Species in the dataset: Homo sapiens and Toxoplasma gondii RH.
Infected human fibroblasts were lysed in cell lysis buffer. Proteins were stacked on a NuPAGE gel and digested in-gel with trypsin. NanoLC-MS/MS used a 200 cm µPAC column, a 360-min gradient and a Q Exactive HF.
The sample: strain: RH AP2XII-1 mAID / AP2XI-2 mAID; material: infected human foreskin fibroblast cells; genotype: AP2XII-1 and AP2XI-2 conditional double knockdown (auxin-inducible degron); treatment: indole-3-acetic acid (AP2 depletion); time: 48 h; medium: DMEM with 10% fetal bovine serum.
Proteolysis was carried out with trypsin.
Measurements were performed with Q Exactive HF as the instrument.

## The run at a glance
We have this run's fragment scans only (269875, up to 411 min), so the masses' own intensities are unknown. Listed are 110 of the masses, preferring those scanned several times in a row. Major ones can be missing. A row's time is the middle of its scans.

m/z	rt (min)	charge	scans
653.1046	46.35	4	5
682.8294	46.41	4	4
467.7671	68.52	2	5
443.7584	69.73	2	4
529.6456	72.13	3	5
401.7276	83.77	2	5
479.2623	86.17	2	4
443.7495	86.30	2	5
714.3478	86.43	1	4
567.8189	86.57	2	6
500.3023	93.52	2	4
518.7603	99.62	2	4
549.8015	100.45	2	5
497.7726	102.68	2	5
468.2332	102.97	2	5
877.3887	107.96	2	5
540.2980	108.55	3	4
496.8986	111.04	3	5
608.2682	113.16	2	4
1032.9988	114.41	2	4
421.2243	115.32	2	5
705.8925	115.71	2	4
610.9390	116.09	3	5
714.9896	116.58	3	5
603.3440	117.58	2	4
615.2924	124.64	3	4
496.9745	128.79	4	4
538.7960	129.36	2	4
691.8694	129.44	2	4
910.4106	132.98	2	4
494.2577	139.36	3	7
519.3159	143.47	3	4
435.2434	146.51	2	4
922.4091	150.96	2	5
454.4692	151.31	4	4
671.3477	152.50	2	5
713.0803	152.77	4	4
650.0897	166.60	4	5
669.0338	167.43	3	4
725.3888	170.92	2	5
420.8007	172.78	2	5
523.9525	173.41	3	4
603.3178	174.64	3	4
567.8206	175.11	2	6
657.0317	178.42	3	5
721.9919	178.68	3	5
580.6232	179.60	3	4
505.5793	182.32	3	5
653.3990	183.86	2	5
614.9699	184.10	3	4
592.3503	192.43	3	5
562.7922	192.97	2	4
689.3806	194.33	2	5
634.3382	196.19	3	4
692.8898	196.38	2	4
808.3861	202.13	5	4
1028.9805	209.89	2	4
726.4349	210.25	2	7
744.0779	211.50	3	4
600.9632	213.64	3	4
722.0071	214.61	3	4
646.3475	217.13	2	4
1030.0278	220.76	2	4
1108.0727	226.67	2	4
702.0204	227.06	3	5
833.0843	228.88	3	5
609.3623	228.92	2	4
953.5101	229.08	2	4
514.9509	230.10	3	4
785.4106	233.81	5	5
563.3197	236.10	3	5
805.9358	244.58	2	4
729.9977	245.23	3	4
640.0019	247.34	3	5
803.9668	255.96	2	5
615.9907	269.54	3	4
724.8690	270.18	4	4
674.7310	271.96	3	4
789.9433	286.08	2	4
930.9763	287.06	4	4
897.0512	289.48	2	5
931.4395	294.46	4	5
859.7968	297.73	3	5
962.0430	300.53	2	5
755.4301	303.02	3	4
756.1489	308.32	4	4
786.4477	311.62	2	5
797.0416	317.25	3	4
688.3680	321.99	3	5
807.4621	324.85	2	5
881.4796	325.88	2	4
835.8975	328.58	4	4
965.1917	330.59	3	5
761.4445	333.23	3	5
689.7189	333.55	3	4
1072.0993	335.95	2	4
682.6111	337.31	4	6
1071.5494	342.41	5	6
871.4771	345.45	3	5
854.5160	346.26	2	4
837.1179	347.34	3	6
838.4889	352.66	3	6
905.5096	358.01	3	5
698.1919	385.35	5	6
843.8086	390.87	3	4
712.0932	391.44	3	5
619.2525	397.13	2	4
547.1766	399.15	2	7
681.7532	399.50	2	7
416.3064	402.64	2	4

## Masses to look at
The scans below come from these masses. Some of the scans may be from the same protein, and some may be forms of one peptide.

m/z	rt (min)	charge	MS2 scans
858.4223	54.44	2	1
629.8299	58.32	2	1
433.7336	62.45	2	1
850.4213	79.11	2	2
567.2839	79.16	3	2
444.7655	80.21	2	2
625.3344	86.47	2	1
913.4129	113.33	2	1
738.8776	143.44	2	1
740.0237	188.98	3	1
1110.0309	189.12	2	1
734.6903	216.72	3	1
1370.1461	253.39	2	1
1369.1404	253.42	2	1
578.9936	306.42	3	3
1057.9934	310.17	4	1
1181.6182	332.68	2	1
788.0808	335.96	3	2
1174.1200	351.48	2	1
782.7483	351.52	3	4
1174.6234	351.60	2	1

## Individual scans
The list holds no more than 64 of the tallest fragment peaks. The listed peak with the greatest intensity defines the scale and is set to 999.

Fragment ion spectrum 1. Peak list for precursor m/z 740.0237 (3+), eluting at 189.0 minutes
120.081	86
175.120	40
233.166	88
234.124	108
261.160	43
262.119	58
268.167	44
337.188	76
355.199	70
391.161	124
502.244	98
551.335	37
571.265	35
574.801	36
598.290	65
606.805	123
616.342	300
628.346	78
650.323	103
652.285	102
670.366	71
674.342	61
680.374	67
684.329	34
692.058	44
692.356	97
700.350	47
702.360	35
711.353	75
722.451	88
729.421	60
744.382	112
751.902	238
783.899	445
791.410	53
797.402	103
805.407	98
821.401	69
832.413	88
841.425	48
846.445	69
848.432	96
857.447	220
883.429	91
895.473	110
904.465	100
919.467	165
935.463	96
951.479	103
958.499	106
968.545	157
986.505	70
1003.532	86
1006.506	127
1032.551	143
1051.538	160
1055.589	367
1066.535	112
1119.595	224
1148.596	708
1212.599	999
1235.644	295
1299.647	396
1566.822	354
Assignments: 502.244 -> y4 | 744.382 -> y6 | 857.447 -> y7 | 986.505 -> y8 | 1212.599 -> y10 | 606.805 -> y10++ | 1299.647 -> y11 | 650.323 -> y11++ | 1566.822 -> y14 | 783.899 -> y14++ | 262.119 -> b2 | 391.161 -> b3 | 652.285 -> b5 | 551.335 -> y5-CH4SO | 598.290 -> y5-NH3 | 680.374 -> y6-CH4SO | 1148.596 -> y10-CH4SO | 574.801 -> y10-CH4SO++ | 751.902 -> y14-CH4SO++ | 848.432 -> y15-H2O++ | 234.124 -> a2 | 268.167 -> internal PGL | 355.199 -> internal PGLS | 120.081 -> F immonium
Peptide call: NFENFPGLSPEELELHAM[Oxidation]K
Assignment confidence: almost certain, 99%

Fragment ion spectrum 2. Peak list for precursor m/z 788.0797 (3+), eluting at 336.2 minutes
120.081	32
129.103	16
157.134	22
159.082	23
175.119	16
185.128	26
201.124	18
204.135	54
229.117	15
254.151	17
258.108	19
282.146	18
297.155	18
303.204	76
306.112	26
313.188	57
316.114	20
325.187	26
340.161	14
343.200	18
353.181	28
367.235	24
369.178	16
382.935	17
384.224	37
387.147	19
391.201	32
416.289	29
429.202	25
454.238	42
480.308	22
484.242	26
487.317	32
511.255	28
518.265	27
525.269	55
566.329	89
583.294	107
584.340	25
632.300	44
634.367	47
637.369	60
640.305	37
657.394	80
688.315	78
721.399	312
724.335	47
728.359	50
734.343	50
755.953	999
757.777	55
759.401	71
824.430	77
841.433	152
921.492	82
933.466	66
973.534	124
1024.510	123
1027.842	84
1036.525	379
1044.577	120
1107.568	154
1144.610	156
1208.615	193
Assignments: 204.135 -> y2 | 303.204 -> y3 | 416.289 -> y4 | 487.317 -> y5 | 634.367 -> y6 | 721.399 -> y7 | 921.492 -> y9 | 1036.525 -> y10 | 1107.568 -> y11 | 1208.615 -> y12 | 185.128 -> b2 | 313.188 -> b3 | 384.224 -> b4 | 584.340 -> b6 | 841.433 -> b9 | 129.103 -> y1-H2O | 657.394 -> y7-CH4SO | 454.238 -> b5-NH3 | 566.329 -> b6-H2O | 637.369 -> b7-H2O | 824.430 -> b9-NH3 | 1024.510 -> b11-NH3 | 157.134 -> a2 | 201.124 -> internal SL | 258.108 -> internal AAD | 306.112 -> internal SM[Oxidation]A | 316.114 -> internal DAE | 343.200 -> internal ASLA | 387.147 -> internal ADAE
Peptide call: ALQASLAADAELTADTVSM[Oxidation]AIVGK
Assignment confidence: almost certain, 99%

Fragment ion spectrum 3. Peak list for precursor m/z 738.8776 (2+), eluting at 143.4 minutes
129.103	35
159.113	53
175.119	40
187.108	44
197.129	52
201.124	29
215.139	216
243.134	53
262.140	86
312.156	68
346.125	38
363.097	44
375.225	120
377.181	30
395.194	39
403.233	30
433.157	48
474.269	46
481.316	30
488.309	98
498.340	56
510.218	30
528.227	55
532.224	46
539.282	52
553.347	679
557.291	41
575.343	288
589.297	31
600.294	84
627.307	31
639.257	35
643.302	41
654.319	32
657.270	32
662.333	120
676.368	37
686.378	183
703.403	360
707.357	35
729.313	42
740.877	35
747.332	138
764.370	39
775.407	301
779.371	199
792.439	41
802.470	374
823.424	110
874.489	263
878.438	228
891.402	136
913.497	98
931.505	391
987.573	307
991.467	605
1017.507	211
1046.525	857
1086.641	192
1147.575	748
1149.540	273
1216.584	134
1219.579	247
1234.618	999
Assignments: 262.140 -> y2 | 375.225 -> y3 | 488.309 -> y4 | 575.343 -> y5 | 703.403 -> y6 | 802.470 -> y7 | 931.505 -> y8 | 1046.525 -> y9 | 1147.575 -> y10 | 1234.618 -> y11 | 243.134 -> b2 | 129.103 -> y1-H2O | 686.378 -> y6-NH3 | 913.497 -> y8-H2O | 1216.584 -> y11-H2O | 312.156 -> b3-H2O | 528.227 -> b5-H2O | 657.270 -> b6-H2O | 215.139 -> a2 | 201.124 -> internal LS | 346.125 -> internal TDE | 433.157 -> internal STDE
Peptide call: ELSTDEVQSLLDK
Assignment confidence: almost certain, 99%

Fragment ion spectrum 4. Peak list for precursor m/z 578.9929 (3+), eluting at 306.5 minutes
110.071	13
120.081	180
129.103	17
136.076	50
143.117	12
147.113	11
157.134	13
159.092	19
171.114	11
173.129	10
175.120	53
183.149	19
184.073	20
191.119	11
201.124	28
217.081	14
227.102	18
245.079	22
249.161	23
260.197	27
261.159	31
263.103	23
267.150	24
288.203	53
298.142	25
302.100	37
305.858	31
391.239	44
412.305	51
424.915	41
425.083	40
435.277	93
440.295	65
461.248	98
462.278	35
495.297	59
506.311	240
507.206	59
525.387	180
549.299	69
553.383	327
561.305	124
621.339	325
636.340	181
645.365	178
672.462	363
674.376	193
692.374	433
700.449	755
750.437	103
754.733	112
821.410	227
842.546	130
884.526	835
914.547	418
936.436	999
Assignments: 175.120 -> y1 | 288.203 -> y2 | 435.277 -> y3 | 506.311 -> y4 | 621.339 -> y5 | 692.374 -> y6 | 821.410 -> y7 | 936.436 -> y8 | 440.295 -> b4 | 553.383 -> b5 | 700.449 -> b6 | 914.547 -> b8 | 549.299 -> b10-NH3++ | 412.305 -> a4 | 525.387 -> a5 | 143.117 -> internal GL-CO | 171.114 -> internal GL | 217.081 -> internal DE-CO | 245.079 -> internal DE | 261.159 -> internal LF | 120.081 -> F immonium
Peptide call: RGLLLFVDEADAFLR
Assignment confidence: almost certain, 99%

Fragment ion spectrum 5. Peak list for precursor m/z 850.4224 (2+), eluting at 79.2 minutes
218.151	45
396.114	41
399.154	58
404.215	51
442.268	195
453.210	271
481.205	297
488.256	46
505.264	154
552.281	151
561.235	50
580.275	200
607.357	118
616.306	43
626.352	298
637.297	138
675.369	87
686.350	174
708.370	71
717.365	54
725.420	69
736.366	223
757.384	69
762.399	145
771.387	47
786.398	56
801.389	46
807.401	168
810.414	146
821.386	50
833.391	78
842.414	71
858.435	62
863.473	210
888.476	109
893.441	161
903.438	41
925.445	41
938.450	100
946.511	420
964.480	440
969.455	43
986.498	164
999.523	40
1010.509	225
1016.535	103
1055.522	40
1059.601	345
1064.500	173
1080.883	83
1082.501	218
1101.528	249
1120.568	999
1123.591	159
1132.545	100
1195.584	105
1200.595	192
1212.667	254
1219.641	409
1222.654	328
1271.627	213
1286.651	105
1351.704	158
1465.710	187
Assignments: 218.151 -> y2 | 404.215 -> y4 | 505.264 -> y5 | 675.369 -> y7 | 762.399 -> y8 | 893.441 -> y9 | 964.480 -> y10 | 1120.568 -> y12 | 1219.641 -> y13 | 481.205 -> b4 | 580.275 -> b5 | 637.297 -> b6 | 736.366 -> b7 | 807.401 -> b8 | 938.450 -> b9 | 1082.501 -> b11 | 1195.584 -> b12 | 552.281 -> y12-NH3++ | 453.210 -> a4 | 708.370 -> a7
Peptide call: IDDHVGVAMSGITADAK
Assignment confidence: almost certain, 99%
Probable second peptide in the scan: ITANSPVQYVPSPPTK [z=2] - 442.268 -> y4 | 626.352 -> y6 | 725.420 -> y7 | 1212.667 -> y11

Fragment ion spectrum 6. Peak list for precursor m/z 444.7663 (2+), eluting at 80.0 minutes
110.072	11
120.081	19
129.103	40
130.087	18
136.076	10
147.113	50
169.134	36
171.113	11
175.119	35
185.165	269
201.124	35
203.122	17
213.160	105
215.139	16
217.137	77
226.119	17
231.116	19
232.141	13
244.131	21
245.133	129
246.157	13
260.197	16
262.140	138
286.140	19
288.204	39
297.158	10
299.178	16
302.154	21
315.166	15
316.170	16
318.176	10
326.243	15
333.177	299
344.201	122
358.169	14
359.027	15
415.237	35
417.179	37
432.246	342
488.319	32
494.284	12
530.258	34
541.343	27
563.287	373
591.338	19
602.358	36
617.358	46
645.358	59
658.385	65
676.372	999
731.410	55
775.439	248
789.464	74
Assignments: 147.113 -> y1 | 262.140 -> y2 | 333.177 -> y3 | 432.246 -> y4 | 563.287 -> y5 | 676.372 -> y6 | 775.439 -> y7 | 213.160 -> b2 | 326.243 -> b3 | 129.103 -> y1-H2O | 130.087 -> y1-NH3 | 244.131 -> y2-H2O | 315.166 -> y3-H2O | 185.165 -> a2 | 171.113 -> internal VA | 203.122 -> internal MV-CO | 217.137 -> internal LM-CO | 231.116 -> internal MV | 245.133 -> internal LM | 286.140 -> internal VAD | 302.154 -> internal MVA | 344.201 -> internal VLM | 415.237 -> internal LMVA | 417.179 -> internal MVAD
Peptide call: LVLMVADK
Assignment confidence: almost certain, 99%

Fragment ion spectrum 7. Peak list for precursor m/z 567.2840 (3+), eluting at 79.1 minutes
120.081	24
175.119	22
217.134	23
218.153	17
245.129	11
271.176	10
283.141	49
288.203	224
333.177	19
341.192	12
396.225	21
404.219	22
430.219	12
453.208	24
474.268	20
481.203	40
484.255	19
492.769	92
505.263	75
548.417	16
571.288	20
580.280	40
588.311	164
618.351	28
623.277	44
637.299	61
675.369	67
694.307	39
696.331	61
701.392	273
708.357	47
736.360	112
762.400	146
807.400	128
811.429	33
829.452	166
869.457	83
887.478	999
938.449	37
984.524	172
The same neutral mass as scan 5, in a different charge state and at about the same time. The peaks in common include scan 5's b7, b8, b9, y2, y4, y5, y7 and y8.
Assignments: 218.153 -> y2 | 333.177 -> y3 | 404.219 -> y4 | 505.263 -> y5 | 618.351 -> y6 | 675.369 -> y7 | 762.400 -> y8 | 481.203 -> b4 | 580.280 -> b5 | 637.299 -> b6 | 736.360 -> b7 | 807.400 -> b8 | 938.449 -> b9 | 453.208 -> a4
Peptide call: IDDHVGVAMSGITADAK
Assignment confidence: almost certain, 99%
Probable second peptide in the scan: FPGQLNADLR [z=2] - 175.119 -> y1 | 245.129 -> b2 | 288.203 -> y2 | 474.268 -> y4 | 588.311 -> y5 | 701.392 -> y6 | 829.452 -> y7

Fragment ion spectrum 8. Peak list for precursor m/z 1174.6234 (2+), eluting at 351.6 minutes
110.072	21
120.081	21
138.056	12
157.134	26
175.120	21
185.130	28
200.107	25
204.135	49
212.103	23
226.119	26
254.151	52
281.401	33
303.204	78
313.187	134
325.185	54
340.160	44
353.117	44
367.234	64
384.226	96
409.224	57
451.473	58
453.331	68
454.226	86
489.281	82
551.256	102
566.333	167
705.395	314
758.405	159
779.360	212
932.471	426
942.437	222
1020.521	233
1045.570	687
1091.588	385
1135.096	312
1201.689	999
Assignments: 204.135 -> y2 | 303.204 -> y3 | 705.395 -> y7 | 1020.521 -> y10 | 1091.588 -> y11 | 185.130 -> b2 | 313.187 -> b3 | 384.226 -> b4 | 454.226 -> b5-NH3 | 566.333 -> b6-H2O | 157.134 -> a2
Peptide call: ALQASLAADAELTADTVSMAIVGK at M+2
Assignment confidence: highly likely, 90%

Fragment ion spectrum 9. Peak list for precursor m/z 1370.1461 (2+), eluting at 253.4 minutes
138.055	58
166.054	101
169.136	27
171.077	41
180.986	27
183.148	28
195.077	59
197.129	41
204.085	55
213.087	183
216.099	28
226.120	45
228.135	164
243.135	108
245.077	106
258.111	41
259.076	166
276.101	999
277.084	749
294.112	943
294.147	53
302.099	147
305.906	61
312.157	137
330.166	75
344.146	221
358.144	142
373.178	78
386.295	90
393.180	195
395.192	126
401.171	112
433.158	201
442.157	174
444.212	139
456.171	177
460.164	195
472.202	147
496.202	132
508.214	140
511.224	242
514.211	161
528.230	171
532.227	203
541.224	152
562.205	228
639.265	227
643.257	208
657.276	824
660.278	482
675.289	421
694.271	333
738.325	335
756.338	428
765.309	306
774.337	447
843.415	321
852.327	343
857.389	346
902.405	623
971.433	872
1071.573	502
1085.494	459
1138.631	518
Assignments: 166.054 -> y1 | 294.112 -> y2 | 393.180 -> y3 | 508.214 -> y4 | 694.271 -> y6 | 765.309 -> y7 | 852.327 -> y8 | 243.135 -> b2 | 330.166 -> b3 | 675.289 -> b6 | 774.337 -> b7 | 902.405 -> b8 | 276.101 -> y2-H2O | 277.084 -> y2-NH3 | 444.212 -> y4-CH4SO | 312.157 -> b3-H2O | 528.230 -> b5-H2O | 657.276 -> b6-H2O | 756.338 -> b7-H2O | 971.433 -> b9-H2O | 1085.494 -> b10-NH3 | 216.099 -> internal QS | 228.135 -> internal VQ | 245.077 -> internal DE | 302.099 -> internal GED | 344.146 -> internal DEV | 433.158 -> internal STDE | 472.202 -> internal DEVQ
Peptide call: ELSTDEVQSLLDKLNAESAGEDVQM[Oxidation] at M+2
Assignment confidence: highly likely, 90%
Runners-up: ELSTDEVQSLLDKLN[Deamidated]AESAGEDVQM[Oxidation] at M+1 (less likely, 5%)

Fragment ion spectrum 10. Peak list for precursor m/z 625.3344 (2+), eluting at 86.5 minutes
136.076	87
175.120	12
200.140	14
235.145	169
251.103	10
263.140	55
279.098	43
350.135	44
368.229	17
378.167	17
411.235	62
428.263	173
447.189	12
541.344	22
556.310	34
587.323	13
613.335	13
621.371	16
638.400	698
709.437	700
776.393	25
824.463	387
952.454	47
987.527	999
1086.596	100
Assignments: 175.120 -> y1 | 428.263 -> y4 | 541.344 -> y5 | 638.400 -> y6 | 709.437 -> y7 | 824.463 -> y8 | 987.527 -> y9 | 1086.596 -> y10 | 263.140 -> b2 | 411.235 -> y4-NH3 | 621.371 -> y6-NH3 | 235.145 -> a2 | 251.103 -> internal YD-CO | 279.098 -> internal YD | 350.135 -> internal YDA | 378.167 -> internal VYD | 447.189 -> internal YDAP | 136.076 -> Y immonium
Peptide call: YVYDAPIPVGR
Assignment confidence: almost certain, 99%

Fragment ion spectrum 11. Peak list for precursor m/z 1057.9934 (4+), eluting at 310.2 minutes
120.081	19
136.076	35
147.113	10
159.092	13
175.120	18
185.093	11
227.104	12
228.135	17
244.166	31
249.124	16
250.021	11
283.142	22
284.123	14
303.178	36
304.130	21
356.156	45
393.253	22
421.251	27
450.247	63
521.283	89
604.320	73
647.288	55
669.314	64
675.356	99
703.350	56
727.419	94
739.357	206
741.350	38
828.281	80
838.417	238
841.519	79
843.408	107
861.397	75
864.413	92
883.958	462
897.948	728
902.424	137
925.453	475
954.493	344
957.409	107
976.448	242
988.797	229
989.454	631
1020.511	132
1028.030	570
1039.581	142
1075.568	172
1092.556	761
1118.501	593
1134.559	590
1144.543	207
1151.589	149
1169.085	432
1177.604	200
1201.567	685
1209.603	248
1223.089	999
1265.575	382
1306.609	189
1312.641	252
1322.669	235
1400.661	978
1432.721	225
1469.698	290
Assignments: 175.120 -> y1 | 303.178 -> y3 | 450.247 -> y4 | 521.283 -> y5 | 739.357 -> y7 | 902.424 -> y8 | 989.454 -> y9 | 1118.501 -> y10 | 1265.575 -> y11 | 727.419 -> b7 | 1432.721 -> b14 | 897.948 -> b18++ | 954.493 -> b19++ | 1028.030 -> b20++ | 1092.556 -> b21++ | 1223.089 -> b23++ | 1400.661 -> b27++ | 604.320 -> y6-CH4SO | 675.356 -> y7-CH4SO | 838.417 -> y8-CH4SO | 925.453 -> y9-CH4SO | 1201.567 -> y11-CH4SO | 1134.559 -> b22-NH3++ | 1306.609 -> b25-NH3++ | 185.093 -> internal PS | 356.156 -> internal PSGN | 120.081 -> F immonium | 136.076 -> Y immonium
Peptide call: RPFGVGLLAAGYDDAGPHLFETC[Carbamidomethyl]PSGNYFESYAM[Oxidation]AFGAR at M+1
Assignment confidence: highly likely, 85%

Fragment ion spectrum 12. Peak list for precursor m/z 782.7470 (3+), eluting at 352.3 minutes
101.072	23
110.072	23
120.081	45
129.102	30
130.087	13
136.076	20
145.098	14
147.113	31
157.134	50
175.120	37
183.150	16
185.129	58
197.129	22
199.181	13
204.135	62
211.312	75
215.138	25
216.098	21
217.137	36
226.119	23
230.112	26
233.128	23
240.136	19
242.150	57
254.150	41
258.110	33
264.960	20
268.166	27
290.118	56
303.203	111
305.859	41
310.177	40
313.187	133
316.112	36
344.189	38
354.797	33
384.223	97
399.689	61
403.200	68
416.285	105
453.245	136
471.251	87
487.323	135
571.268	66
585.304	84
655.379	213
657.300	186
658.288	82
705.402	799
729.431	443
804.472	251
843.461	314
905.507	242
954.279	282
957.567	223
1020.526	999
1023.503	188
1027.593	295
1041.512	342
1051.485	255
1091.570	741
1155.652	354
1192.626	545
Against scan 2, this peptide measures about 16.00 Da lighter. Recurring here: scan 2's b2, b3, b4, y2, y3, y4 and y5. Moved by the same mass: that scan's y7 to 705.402, y9 to 905.507, y10 to 1020.526, y11 to 1091.570, y12 to 1192.626.
Assignments: 147.113 -> y1 | 204.135 -> y2 | 303.203 -> y3 | 416.285 -> y4 | 487.323 -> y5 | 705.402 -> y7 | 804.472 -> y8 | 905.507 -> y9 | 1020.526 -> y10 | 1091.570 -> y11 | 1192.626 -> y12 | 185.129 -> b2 | 313.187 -> b3 | 384.223 -> b4 | 471.251 -> b5 | 655.379 -> b7 | 1041.512 -> b11 | 129.102 -> y1-H2O | 130.087 -> y1-NH3 | 453.245 -> b5-H2O | 1023.503 -> b11-H2O | 157.134 -> a2 | 197.129 -> internal LT-H2O | 215.138 -> internal LT | 242.150 -> internal LQ | 258.110 -> internal AAD | 290.118 -> internal SMA | 316.112 -> internal DAE | 403.200 -> internal SMAI | 101.072 -> Q immonium
Peptide call: ALQASLAADAELTADTVSMAIVGK
Assignment confidence: almost certain, 99%

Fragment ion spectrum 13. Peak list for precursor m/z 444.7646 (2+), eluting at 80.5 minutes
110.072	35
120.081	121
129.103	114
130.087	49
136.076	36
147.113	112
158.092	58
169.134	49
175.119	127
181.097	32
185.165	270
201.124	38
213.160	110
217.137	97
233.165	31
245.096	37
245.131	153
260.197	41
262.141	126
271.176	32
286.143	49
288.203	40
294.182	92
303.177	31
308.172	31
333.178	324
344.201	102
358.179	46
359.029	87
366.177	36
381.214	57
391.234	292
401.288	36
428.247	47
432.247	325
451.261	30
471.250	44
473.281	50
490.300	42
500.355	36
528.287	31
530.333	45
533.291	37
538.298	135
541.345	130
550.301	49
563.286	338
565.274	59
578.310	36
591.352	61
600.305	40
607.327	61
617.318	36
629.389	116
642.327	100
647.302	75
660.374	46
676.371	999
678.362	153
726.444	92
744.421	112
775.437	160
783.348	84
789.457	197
The same precursor as scan 6. Recurring here: scan 6's b2, y1, y2, y3, y4, y5, y6 and y7.
Assignments: 147.113 -> y1 | 262.141 -> y2 | 333.178 -> y3 | 432.247 -> y4 | 563.286 -> y5 | 676.371 -> y6 | 775.437 -> y7 | 213.160 -> b2 | 129.103 -> y1-H2O | 130.087 -> y1-NH3 | 185.165 -> a2 | 217.137 -> internal LM-CO | 245.131 -> internal LM | 286.143 -> internal VAD | 344.201 -> internal VLM
Peptide call: LVLMVADK
Assignment confidence: almost certain, 99%

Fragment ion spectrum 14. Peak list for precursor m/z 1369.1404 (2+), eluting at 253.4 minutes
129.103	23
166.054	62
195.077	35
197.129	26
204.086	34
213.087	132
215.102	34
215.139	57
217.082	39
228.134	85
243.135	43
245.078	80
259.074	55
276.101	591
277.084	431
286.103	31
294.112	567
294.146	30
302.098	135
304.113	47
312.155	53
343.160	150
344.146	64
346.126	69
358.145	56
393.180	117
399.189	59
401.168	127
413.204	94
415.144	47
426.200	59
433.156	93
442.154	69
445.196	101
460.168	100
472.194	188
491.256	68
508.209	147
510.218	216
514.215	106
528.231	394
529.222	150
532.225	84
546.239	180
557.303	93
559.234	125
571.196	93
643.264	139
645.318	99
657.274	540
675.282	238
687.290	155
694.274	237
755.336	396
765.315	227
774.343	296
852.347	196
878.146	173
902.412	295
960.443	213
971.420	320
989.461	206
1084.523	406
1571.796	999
Assignments: 166.054 -> y1 | 294.112 -> y2 | 393.180 -> y3 | 508.209 -> y4 | 694.274 -> y6 | 765.315 -> y7 | 852.347 -> y8 | 243.135 -> b2 | 546.239 -> b5 | 675.282 -> b6 | 774.343 -> b7 | 902.412 -> b8 | 989.461 -> b9 | 1571.796 -> b14 | 276.101 -> y2-H2O | 277.084 -> y2-NH3 | 312.155 -> b3-H2O | 413.204 -> b4-H2O | 528.231 -> b5-H2O | 657.274 -> b6-H2O | 971.420 -> b9-H2O | 1084.523 -> b10-H2O | 215.139 -> a2 | 215.102 -> internal DV | 217.082 -> internal TD | 228.134 -> internal VQ | 245.078 -> internal DE | 286.103 -> internal STD-H2O | 302.098 -> internal GED | 304.113 -> internal STD | 343.160 -> internal DVQ | 344.146 -> internal DEV | 346.126 -> internal TDE | 401.168 -> internal GEDV | 433.156 -> internal STDE | 445.196 -> internal TDEV
Peptide call: ELSTDEVQSLLDKLNAESAGEDVQM[Oxidation]
Assignment confidence: almost certain, 99%

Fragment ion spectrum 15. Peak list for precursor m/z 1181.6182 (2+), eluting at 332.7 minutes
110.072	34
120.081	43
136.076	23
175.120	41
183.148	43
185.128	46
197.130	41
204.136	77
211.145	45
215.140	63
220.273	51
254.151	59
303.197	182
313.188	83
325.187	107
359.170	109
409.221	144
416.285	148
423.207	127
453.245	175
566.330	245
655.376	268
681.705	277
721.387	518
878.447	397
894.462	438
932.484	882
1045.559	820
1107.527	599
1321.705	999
The same neutral mass as scan 2, in a different charge state, but 4 min earlier. Shared peaks include that scan's b2, b3, y2, y3, y4 and y7.
Assignments: 204.136 -> y2 | 303.197 -> y3 | 416.285 -> y4 | 721.387 -> y7 | 1321.705 -> y13 | 185.128 -> b2 | 313.188 -> b3 | 655.376 -> b7 | 453.245 -> b5-H2O | 566.330 -> b6-H2O | 894.462 -> b10-H2O | 197.130 -> internal LT-H2O | 215.140 -> internal LT
Peptide call: ALQASLAADAELTADTVSM[Oxidation]AIVGK
Assignment confidence: highly likely, 90%

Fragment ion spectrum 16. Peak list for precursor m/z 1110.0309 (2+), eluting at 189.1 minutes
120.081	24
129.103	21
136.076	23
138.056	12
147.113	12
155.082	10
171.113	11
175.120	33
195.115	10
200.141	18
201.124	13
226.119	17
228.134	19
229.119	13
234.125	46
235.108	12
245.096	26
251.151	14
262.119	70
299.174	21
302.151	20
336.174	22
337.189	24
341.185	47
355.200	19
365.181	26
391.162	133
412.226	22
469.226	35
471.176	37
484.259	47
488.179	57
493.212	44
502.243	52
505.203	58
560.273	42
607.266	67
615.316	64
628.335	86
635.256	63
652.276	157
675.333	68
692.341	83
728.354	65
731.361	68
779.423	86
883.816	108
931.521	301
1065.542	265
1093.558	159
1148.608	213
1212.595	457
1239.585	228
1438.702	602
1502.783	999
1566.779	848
Assignments: 147.113 -> y1 | 365.181 -> y3 | 502.243 -> y4 | 1212.595 -> y10 | 1566.779 -> y14 | 262.119 -> b2 | 391.162 -> b3 | 505.203 -> b4 | 652.276 -> b5 | 129.103 -> y1-H2O | 1502.783 -> y14-CH4SO | 245.096 -> b2-NH3 | 488.179 -> b4-NH3 | 635.256 -> b5-NH3 | 234.125 -> a2 | 302.151 -> internal FPG | 355.200 -> internal PGLS | 469.226 -> internal LHAM[Oxidation] | 120.081 -> F immonium
Peptide call: NFENFPGLSPEELELHAM[Oxidation]K at M+1
Assignment confidence: highly likely, 90%

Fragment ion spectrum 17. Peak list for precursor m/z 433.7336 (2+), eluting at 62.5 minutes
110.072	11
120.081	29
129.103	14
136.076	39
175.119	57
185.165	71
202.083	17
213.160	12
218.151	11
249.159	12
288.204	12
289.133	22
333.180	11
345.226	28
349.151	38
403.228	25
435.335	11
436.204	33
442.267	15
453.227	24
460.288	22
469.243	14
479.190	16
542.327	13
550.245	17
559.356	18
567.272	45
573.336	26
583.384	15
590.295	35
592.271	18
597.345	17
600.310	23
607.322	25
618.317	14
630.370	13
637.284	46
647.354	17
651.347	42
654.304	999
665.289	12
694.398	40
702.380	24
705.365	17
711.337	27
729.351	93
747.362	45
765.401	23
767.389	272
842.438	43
Assignments: 175.119 -> y1 | 453.227 -> y3 | 567.272 -> y4 | 654.304 -> y5 | 767.389 -> y6 | 213.160 -> b2 | 289.133 -> y2-NH3 | 436.204 -> y3-NH3 | 550.245 -> y4-NH3 | 637.284 -> y5-NH3 | 185.165 -> a2 | 202.083 -> internal SN | 349.151 -> internal SNF | 120.081 -> F immonium
Peptide call: VISNFMR
Assignment confidence: almost certain, 99%

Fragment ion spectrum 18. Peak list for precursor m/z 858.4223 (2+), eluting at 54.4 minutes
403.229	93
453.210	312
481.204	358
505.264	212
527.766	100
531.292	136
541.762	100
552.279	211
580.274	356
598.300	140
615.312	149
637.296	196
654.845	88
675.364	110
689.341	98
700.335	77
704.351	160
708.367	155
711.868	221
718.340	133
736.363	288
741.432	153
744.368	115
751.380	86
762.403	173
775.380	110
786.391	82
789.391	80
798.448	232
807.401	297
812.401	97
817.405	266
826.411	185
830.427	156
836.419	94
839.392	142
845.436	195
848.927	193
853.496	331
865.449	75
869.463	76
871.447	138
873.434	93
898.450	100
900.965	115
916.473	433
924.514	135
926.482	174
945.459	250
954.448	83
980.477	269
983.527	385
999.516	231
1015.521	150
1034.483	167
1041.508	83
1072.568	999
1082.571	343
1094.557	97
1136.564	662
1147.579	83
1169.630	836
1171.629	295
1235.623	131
Compared with scan 5, this peptide measures about 16.00 Da heavier. Recurring here: that scan's b4, b5, b6, b7, b8, y5, y7 and y8. Shifted by that mass: scan 5's b9 to 954.448, y10 to 980.477, y12 to 1136.564, y13 to 1235.623.
Assignments: 505.264 -> y5 | 675.364 -> y7 | 762.403 -> y8 | 980.477 -> y10 | 1136.564 -> y12 | 1235.623 -> y13 | 744.368 -> y15++ | 481.204 -> b4 | 580.274 -> b5 | 637.296 -> b6 | 736.363 -> b7 | 807.401 -> b8 | 954.448 -> b9 | 845.436 -> y9-CH4SO | 916.473 -> y10-CH4SO | 1072.568 -> y12-CH4SO | 1171.629 -> y13-CH4SO | 789.391 -> b8-H2O | 1147.579 -> b12-CH4SO | 453.210 -> a4 | 552.279 -> a5 | 708.367 -> a7
Peptide call: IDDHVGVAM[Oxidation]SGITADAK
Assignment confidence: almost certain, 99%
Probable second peptide in the scan: KGEEHHVQHLLNVHAASHGPAAQGGAGPLGAGAQK [z=4] - 403.229 -> y4 | 531.292 -> y6 | 741.432 -> y8 | 798.448 -> y9 | 945.459 -> b8 | 983.527 -> y12

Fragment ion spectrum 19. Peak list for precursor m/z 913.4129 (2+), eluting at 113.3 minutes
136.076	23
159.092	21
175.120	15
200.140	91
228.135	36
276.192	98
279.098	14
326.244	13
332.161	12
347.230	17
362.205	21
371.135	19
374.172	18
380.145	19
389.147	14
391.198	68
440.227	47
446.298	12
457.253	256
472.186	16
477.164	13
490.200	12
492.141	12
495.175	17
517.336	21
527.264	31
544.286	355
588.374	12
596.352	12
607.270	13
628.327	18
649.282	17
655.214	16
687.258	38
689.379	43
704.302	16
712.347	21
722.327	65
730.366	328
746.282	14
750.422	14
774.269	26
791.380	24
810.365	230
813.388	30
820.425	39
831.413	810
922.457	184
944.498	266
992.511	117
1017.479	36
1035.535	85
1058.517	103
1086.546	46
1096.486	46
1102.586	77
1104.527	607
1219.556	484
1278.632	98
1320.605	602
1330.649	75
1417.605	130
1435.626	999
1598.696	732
Assignments: 175.120 -> y1 | 457.253 -> y4 | 544.286 -> y5 | 730.366 -> y6 | 831.413 -> y7 | 944.498 -> y8 | 1104.527 -> y9 | 1219.556 -> y10 | 1320.605 -> y11 | 1435.626 -> y12 | 1598.696 -> y13 | 228.135 -> b2 | 391.198 -> b3 | 607.270 -> b5 | 440.227 -> y4-NH3 | 527.264 -> y5-NH3 | 374.172 -> b3-NH3 | 200.140 -> a2 | 279.098 -> internal YD | 380.145 -> internal YDT | 490.200 -> internal TDC[Carbamidomethyl]I | 492.141 -> internal DTDC[Carbamidomethyl] | 495.175 -> internal YDTD | 136.076 -> Y immonium | 159.092 -> W immonium
Peptide call: NLYDTDC[Carbamidomethyl]ITWSPQGR
Assignment confidence: almost certain, 99%
Probable second peptide in the scan: DSWC[Carbamidomethyl]SAQATMGDAVSIK [z=2] - 347.230 -> y3 | 389.147 -> b3 | 446.298 -> y4 | 517.336 -> y5 | 820.425 -> y8 | 992.511 -> y10 | 1278.632 -> y13

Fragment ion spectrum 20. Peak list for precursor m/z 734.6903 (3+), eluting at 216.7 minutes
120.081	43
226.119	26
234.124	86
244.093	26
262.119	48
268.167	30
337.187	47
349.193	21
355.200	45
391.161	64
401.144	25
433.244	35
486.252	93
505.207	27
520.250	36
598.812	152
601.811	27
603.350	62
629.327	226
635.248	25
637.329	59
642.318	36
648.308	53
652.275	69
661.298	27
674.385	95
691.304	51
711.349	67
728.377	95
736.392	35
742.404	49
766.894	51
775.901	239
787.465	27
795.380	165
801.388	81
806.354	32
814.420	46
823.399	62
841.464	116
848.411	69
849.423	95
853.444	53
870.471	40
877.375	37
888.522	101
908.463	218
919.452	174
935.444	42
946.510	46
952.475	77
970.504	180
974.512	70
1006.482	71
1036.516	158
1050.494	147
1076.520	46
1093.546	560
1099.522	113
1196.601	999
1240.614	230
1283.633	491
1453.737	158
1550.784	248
Compared with scan 1, the neutral mass is about 16.00 Da lighter. Shared peaks include scan 1's b2, b3 and b5. Shifted by that mass: scan 1's y4 to 486.252, y6 to 728.377, y7 to 841.464, y8 to 970.504, y10 to 1196.601.
Assignments: 349.193 -> y3 | 486.252 -> y4 | 728.377 -> y6 | 841.464 -> y7 | 970.504 -> y8 | 1196.601 -> y10 | 598.812 -> y10++ | 1283.633 -> y11 | 642.318 -> y11++ | 1453.737 -> y13 | 1550.784 -> y14 | 775.901 -> y14++ | 849.423 -> y15++ | 262.119 -> b2 | 391.161 -> b3 | 505.207 -> b4 | 652.275 -> b5 | 806.354 -> b7 | 711.349 -> y6-NH3 | 766.894 -> y14-H2O++ | 635.248 -> b5-NH3 | 234.124 -> a2 | 244.093 -> internal EN | 268.167 -> internal PGL | 355.200 -> internal PGLS | 120.081 -> F immonium
Peptide call: NFENFPGLSPEELELHAMK
Assignment confidence: almost certain, 99%

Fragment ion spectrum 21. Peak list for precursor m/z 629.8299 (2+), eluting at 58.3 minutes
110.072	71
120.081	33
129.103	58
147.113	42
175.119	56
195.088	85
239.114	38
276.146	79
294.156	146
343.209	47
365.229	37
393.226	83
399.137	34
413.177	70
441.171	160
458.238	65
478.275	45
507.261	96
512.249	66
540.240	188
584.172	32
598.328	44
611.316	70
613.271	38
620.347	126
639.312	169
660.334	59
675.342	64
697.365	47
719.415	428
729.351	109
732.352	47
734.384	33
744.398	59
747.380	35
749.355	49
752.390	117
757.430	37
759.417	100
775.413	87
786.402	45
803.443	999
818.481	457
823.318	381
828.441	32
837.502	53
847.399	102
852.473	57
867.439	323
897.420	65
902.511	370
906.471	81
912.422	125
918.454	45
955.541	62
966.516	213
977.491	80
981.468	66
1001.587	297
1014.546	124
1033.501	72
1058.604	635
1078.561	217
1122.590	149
Assignments: 147.113 -> y1 | 507.261 -> y4 | 620.347 -> y5 | 719.415 -> y6 | 818.481 -> y7 | 955.541 -> y8 | 478.275 -> y8++ | 441.171 -> b4 | 540.240 -> b5 | 639.312 -> b6 | 752.390 -> b7 | 912.422 -> b8 | 129.103 -> y1-H2O | 734.384 -> b7-H2O | 413.177 -> a4 | 512.249 -> a5 | 611.316 -> a6 | 110.072 -> H immonium
Peptide call: SDTHVVLC[Carbamidomethyl]SLK
Assignment confidence: almost certain, 99%

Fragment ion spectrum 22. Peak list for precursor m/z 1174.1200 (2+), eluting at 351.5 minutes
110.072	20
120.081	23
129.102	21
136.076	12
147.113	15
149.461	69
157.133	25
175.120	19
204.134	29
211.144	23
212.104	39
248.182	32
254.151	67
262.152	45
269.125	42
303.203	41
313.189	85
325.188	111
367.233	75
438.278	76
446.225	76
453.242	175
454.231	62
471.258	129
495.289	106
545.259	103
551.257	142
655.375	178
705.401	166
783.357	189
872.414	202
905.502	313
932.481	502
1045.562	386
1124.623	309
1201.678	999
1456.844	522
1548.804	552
Assignments: 147.113 -> y1 | 204.134 -> y2 | 303.203 -> y3 | 705.401 -> y7 | 905.502 -> y9 | 313.189 -> b3 | 471.258 -> b5 | 655.375 -> b7 | 129.102 -> y1-H2O | 453.242 -> b5-H2O | 454.231 -> b5-NH3 | 157.133 -> a2
Peptide call: ALQASLAADAELTADTVSMAIVGK at M+1
Assignment confidence: highly likely, 90%

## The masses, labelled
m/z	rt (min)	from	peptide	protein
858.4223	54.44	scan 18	IDDHVGVAM[Oxidation]SGITADAK	Proteasome subunit alpha type 1, putative (A0A125YIQ4)
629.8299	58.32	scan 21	SDTHVVLC[Carbamidomethyl]SLK	Proteasome subunit alpha type 1, putative (A0A125YIQ4)
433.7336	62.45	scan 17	VISNFMR	Proteasome subunit alpha type 1, putative (A0A125YIQ4)
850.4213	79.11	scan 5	IDDHVGVAMSGITADAK	Proteasome subunit alpha type 1, putative (A0A125YIQ4)
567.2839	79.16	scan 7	IDDHVGVAMSGITADAK	Proteasome subunit alpha type 1, putative (A0A125YIQ4)
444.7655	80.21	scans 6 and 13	LVLMVADK	Proteasome subunit alpha type 1, putative (A0A125YIQ4)
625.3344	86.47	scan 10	YVYDAPIPVGR	Proteasome subunit alpha type 1, putative (A0A125YIQ4)
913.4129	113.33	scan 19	NLYDTDC[Carbamidomethyl]ITWSPQGR	Proteasome subunit alpha type 1, putative (A0A125YIQ4)
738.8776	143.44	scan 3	ELSTDEVQSLLDK	Proteasome subunit alpha type 1, putative (A0A125YIQ4)
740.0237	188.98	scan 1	NFENFPGLSPEELELHAM[Oxidation]K	Proteasome subunit alpha type 1, putative (A0A125YIQ4)
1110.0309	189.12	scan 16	NFENFPGLSPEELELHAM[Oxidation]K at M+1	Proteasome subunit alpha type 1, putative (A0A125YIQ4)
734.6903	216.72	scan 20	NFENFPGLSPEELELHAMK	Proteasome subunit alpha type 1, putative (A0A125YIQ4)
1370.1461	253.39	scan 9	ELSTDEVQSLLDKLNAESAGEDVQM[Oxidation] at M+2	Proteasome subunit alpha type 1, putative (A0A125YIQ4)
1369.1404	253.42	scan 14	ELSTDEVQSLLDKLNAESAGEDVQM[Oxidation]	Proteasome subunit alpha type 1, putative (A0A125YIQ4)
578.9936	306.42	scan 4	RGLLLFVDEADAFLR	ATAD3A (or a close relative)
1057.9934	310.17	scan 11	RPFGVGLLAAGYDDAGPHLFETC[Carbamidomethyl]PSGNYFESYAM[Oxidation]AFGAR at M+1	Proteasome subunit alpha type 1, putative (A0A125YIQ4)
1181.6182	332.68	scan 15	ALQASLAADAELTADTVSM[Oxidation]AIVGK	Proteasome subunit alpha type 1, putative (A0A125YIQ4)
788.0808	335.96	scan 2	ALQASLAADAELTADTVSM[Oxidation]AIVGK	Proteasome subunit alpha type 1, putative (A0A125YIQ4)
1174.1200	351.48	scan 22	ALQASLAADAELTADTVSMAIVGK at M+1	Proteasome subunit alpha type 1, putative (A0A125YIQ4)
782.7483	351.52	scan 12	ALQASLAADAELTADTVSMAIVGK	Proteasome subunit alpha type 1, putative (A0A125YIQ4)
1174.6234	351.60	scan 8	ALQASLAADAELTADTVSMAIVGK at M+2	Proteasome subunit alpha type 1, putative (A0A125YIQ4)

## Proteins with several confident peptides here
- Scans 1, 2, 3, 5, 6, 7, 8, 9, 10, 11, 12, 13, 14, 15, 16, 17, 18, 19, 20, 21 and 22: 11 peptides of Proteasome subunit alpha type 1, putative (BN1205_028775, A0A125YIQ4, Toxoplasma gondii). These scans cover residues 4-18, 40-50, 66-89, 97-115, 126-164, 175-217 and 223-247 of its 247 residues.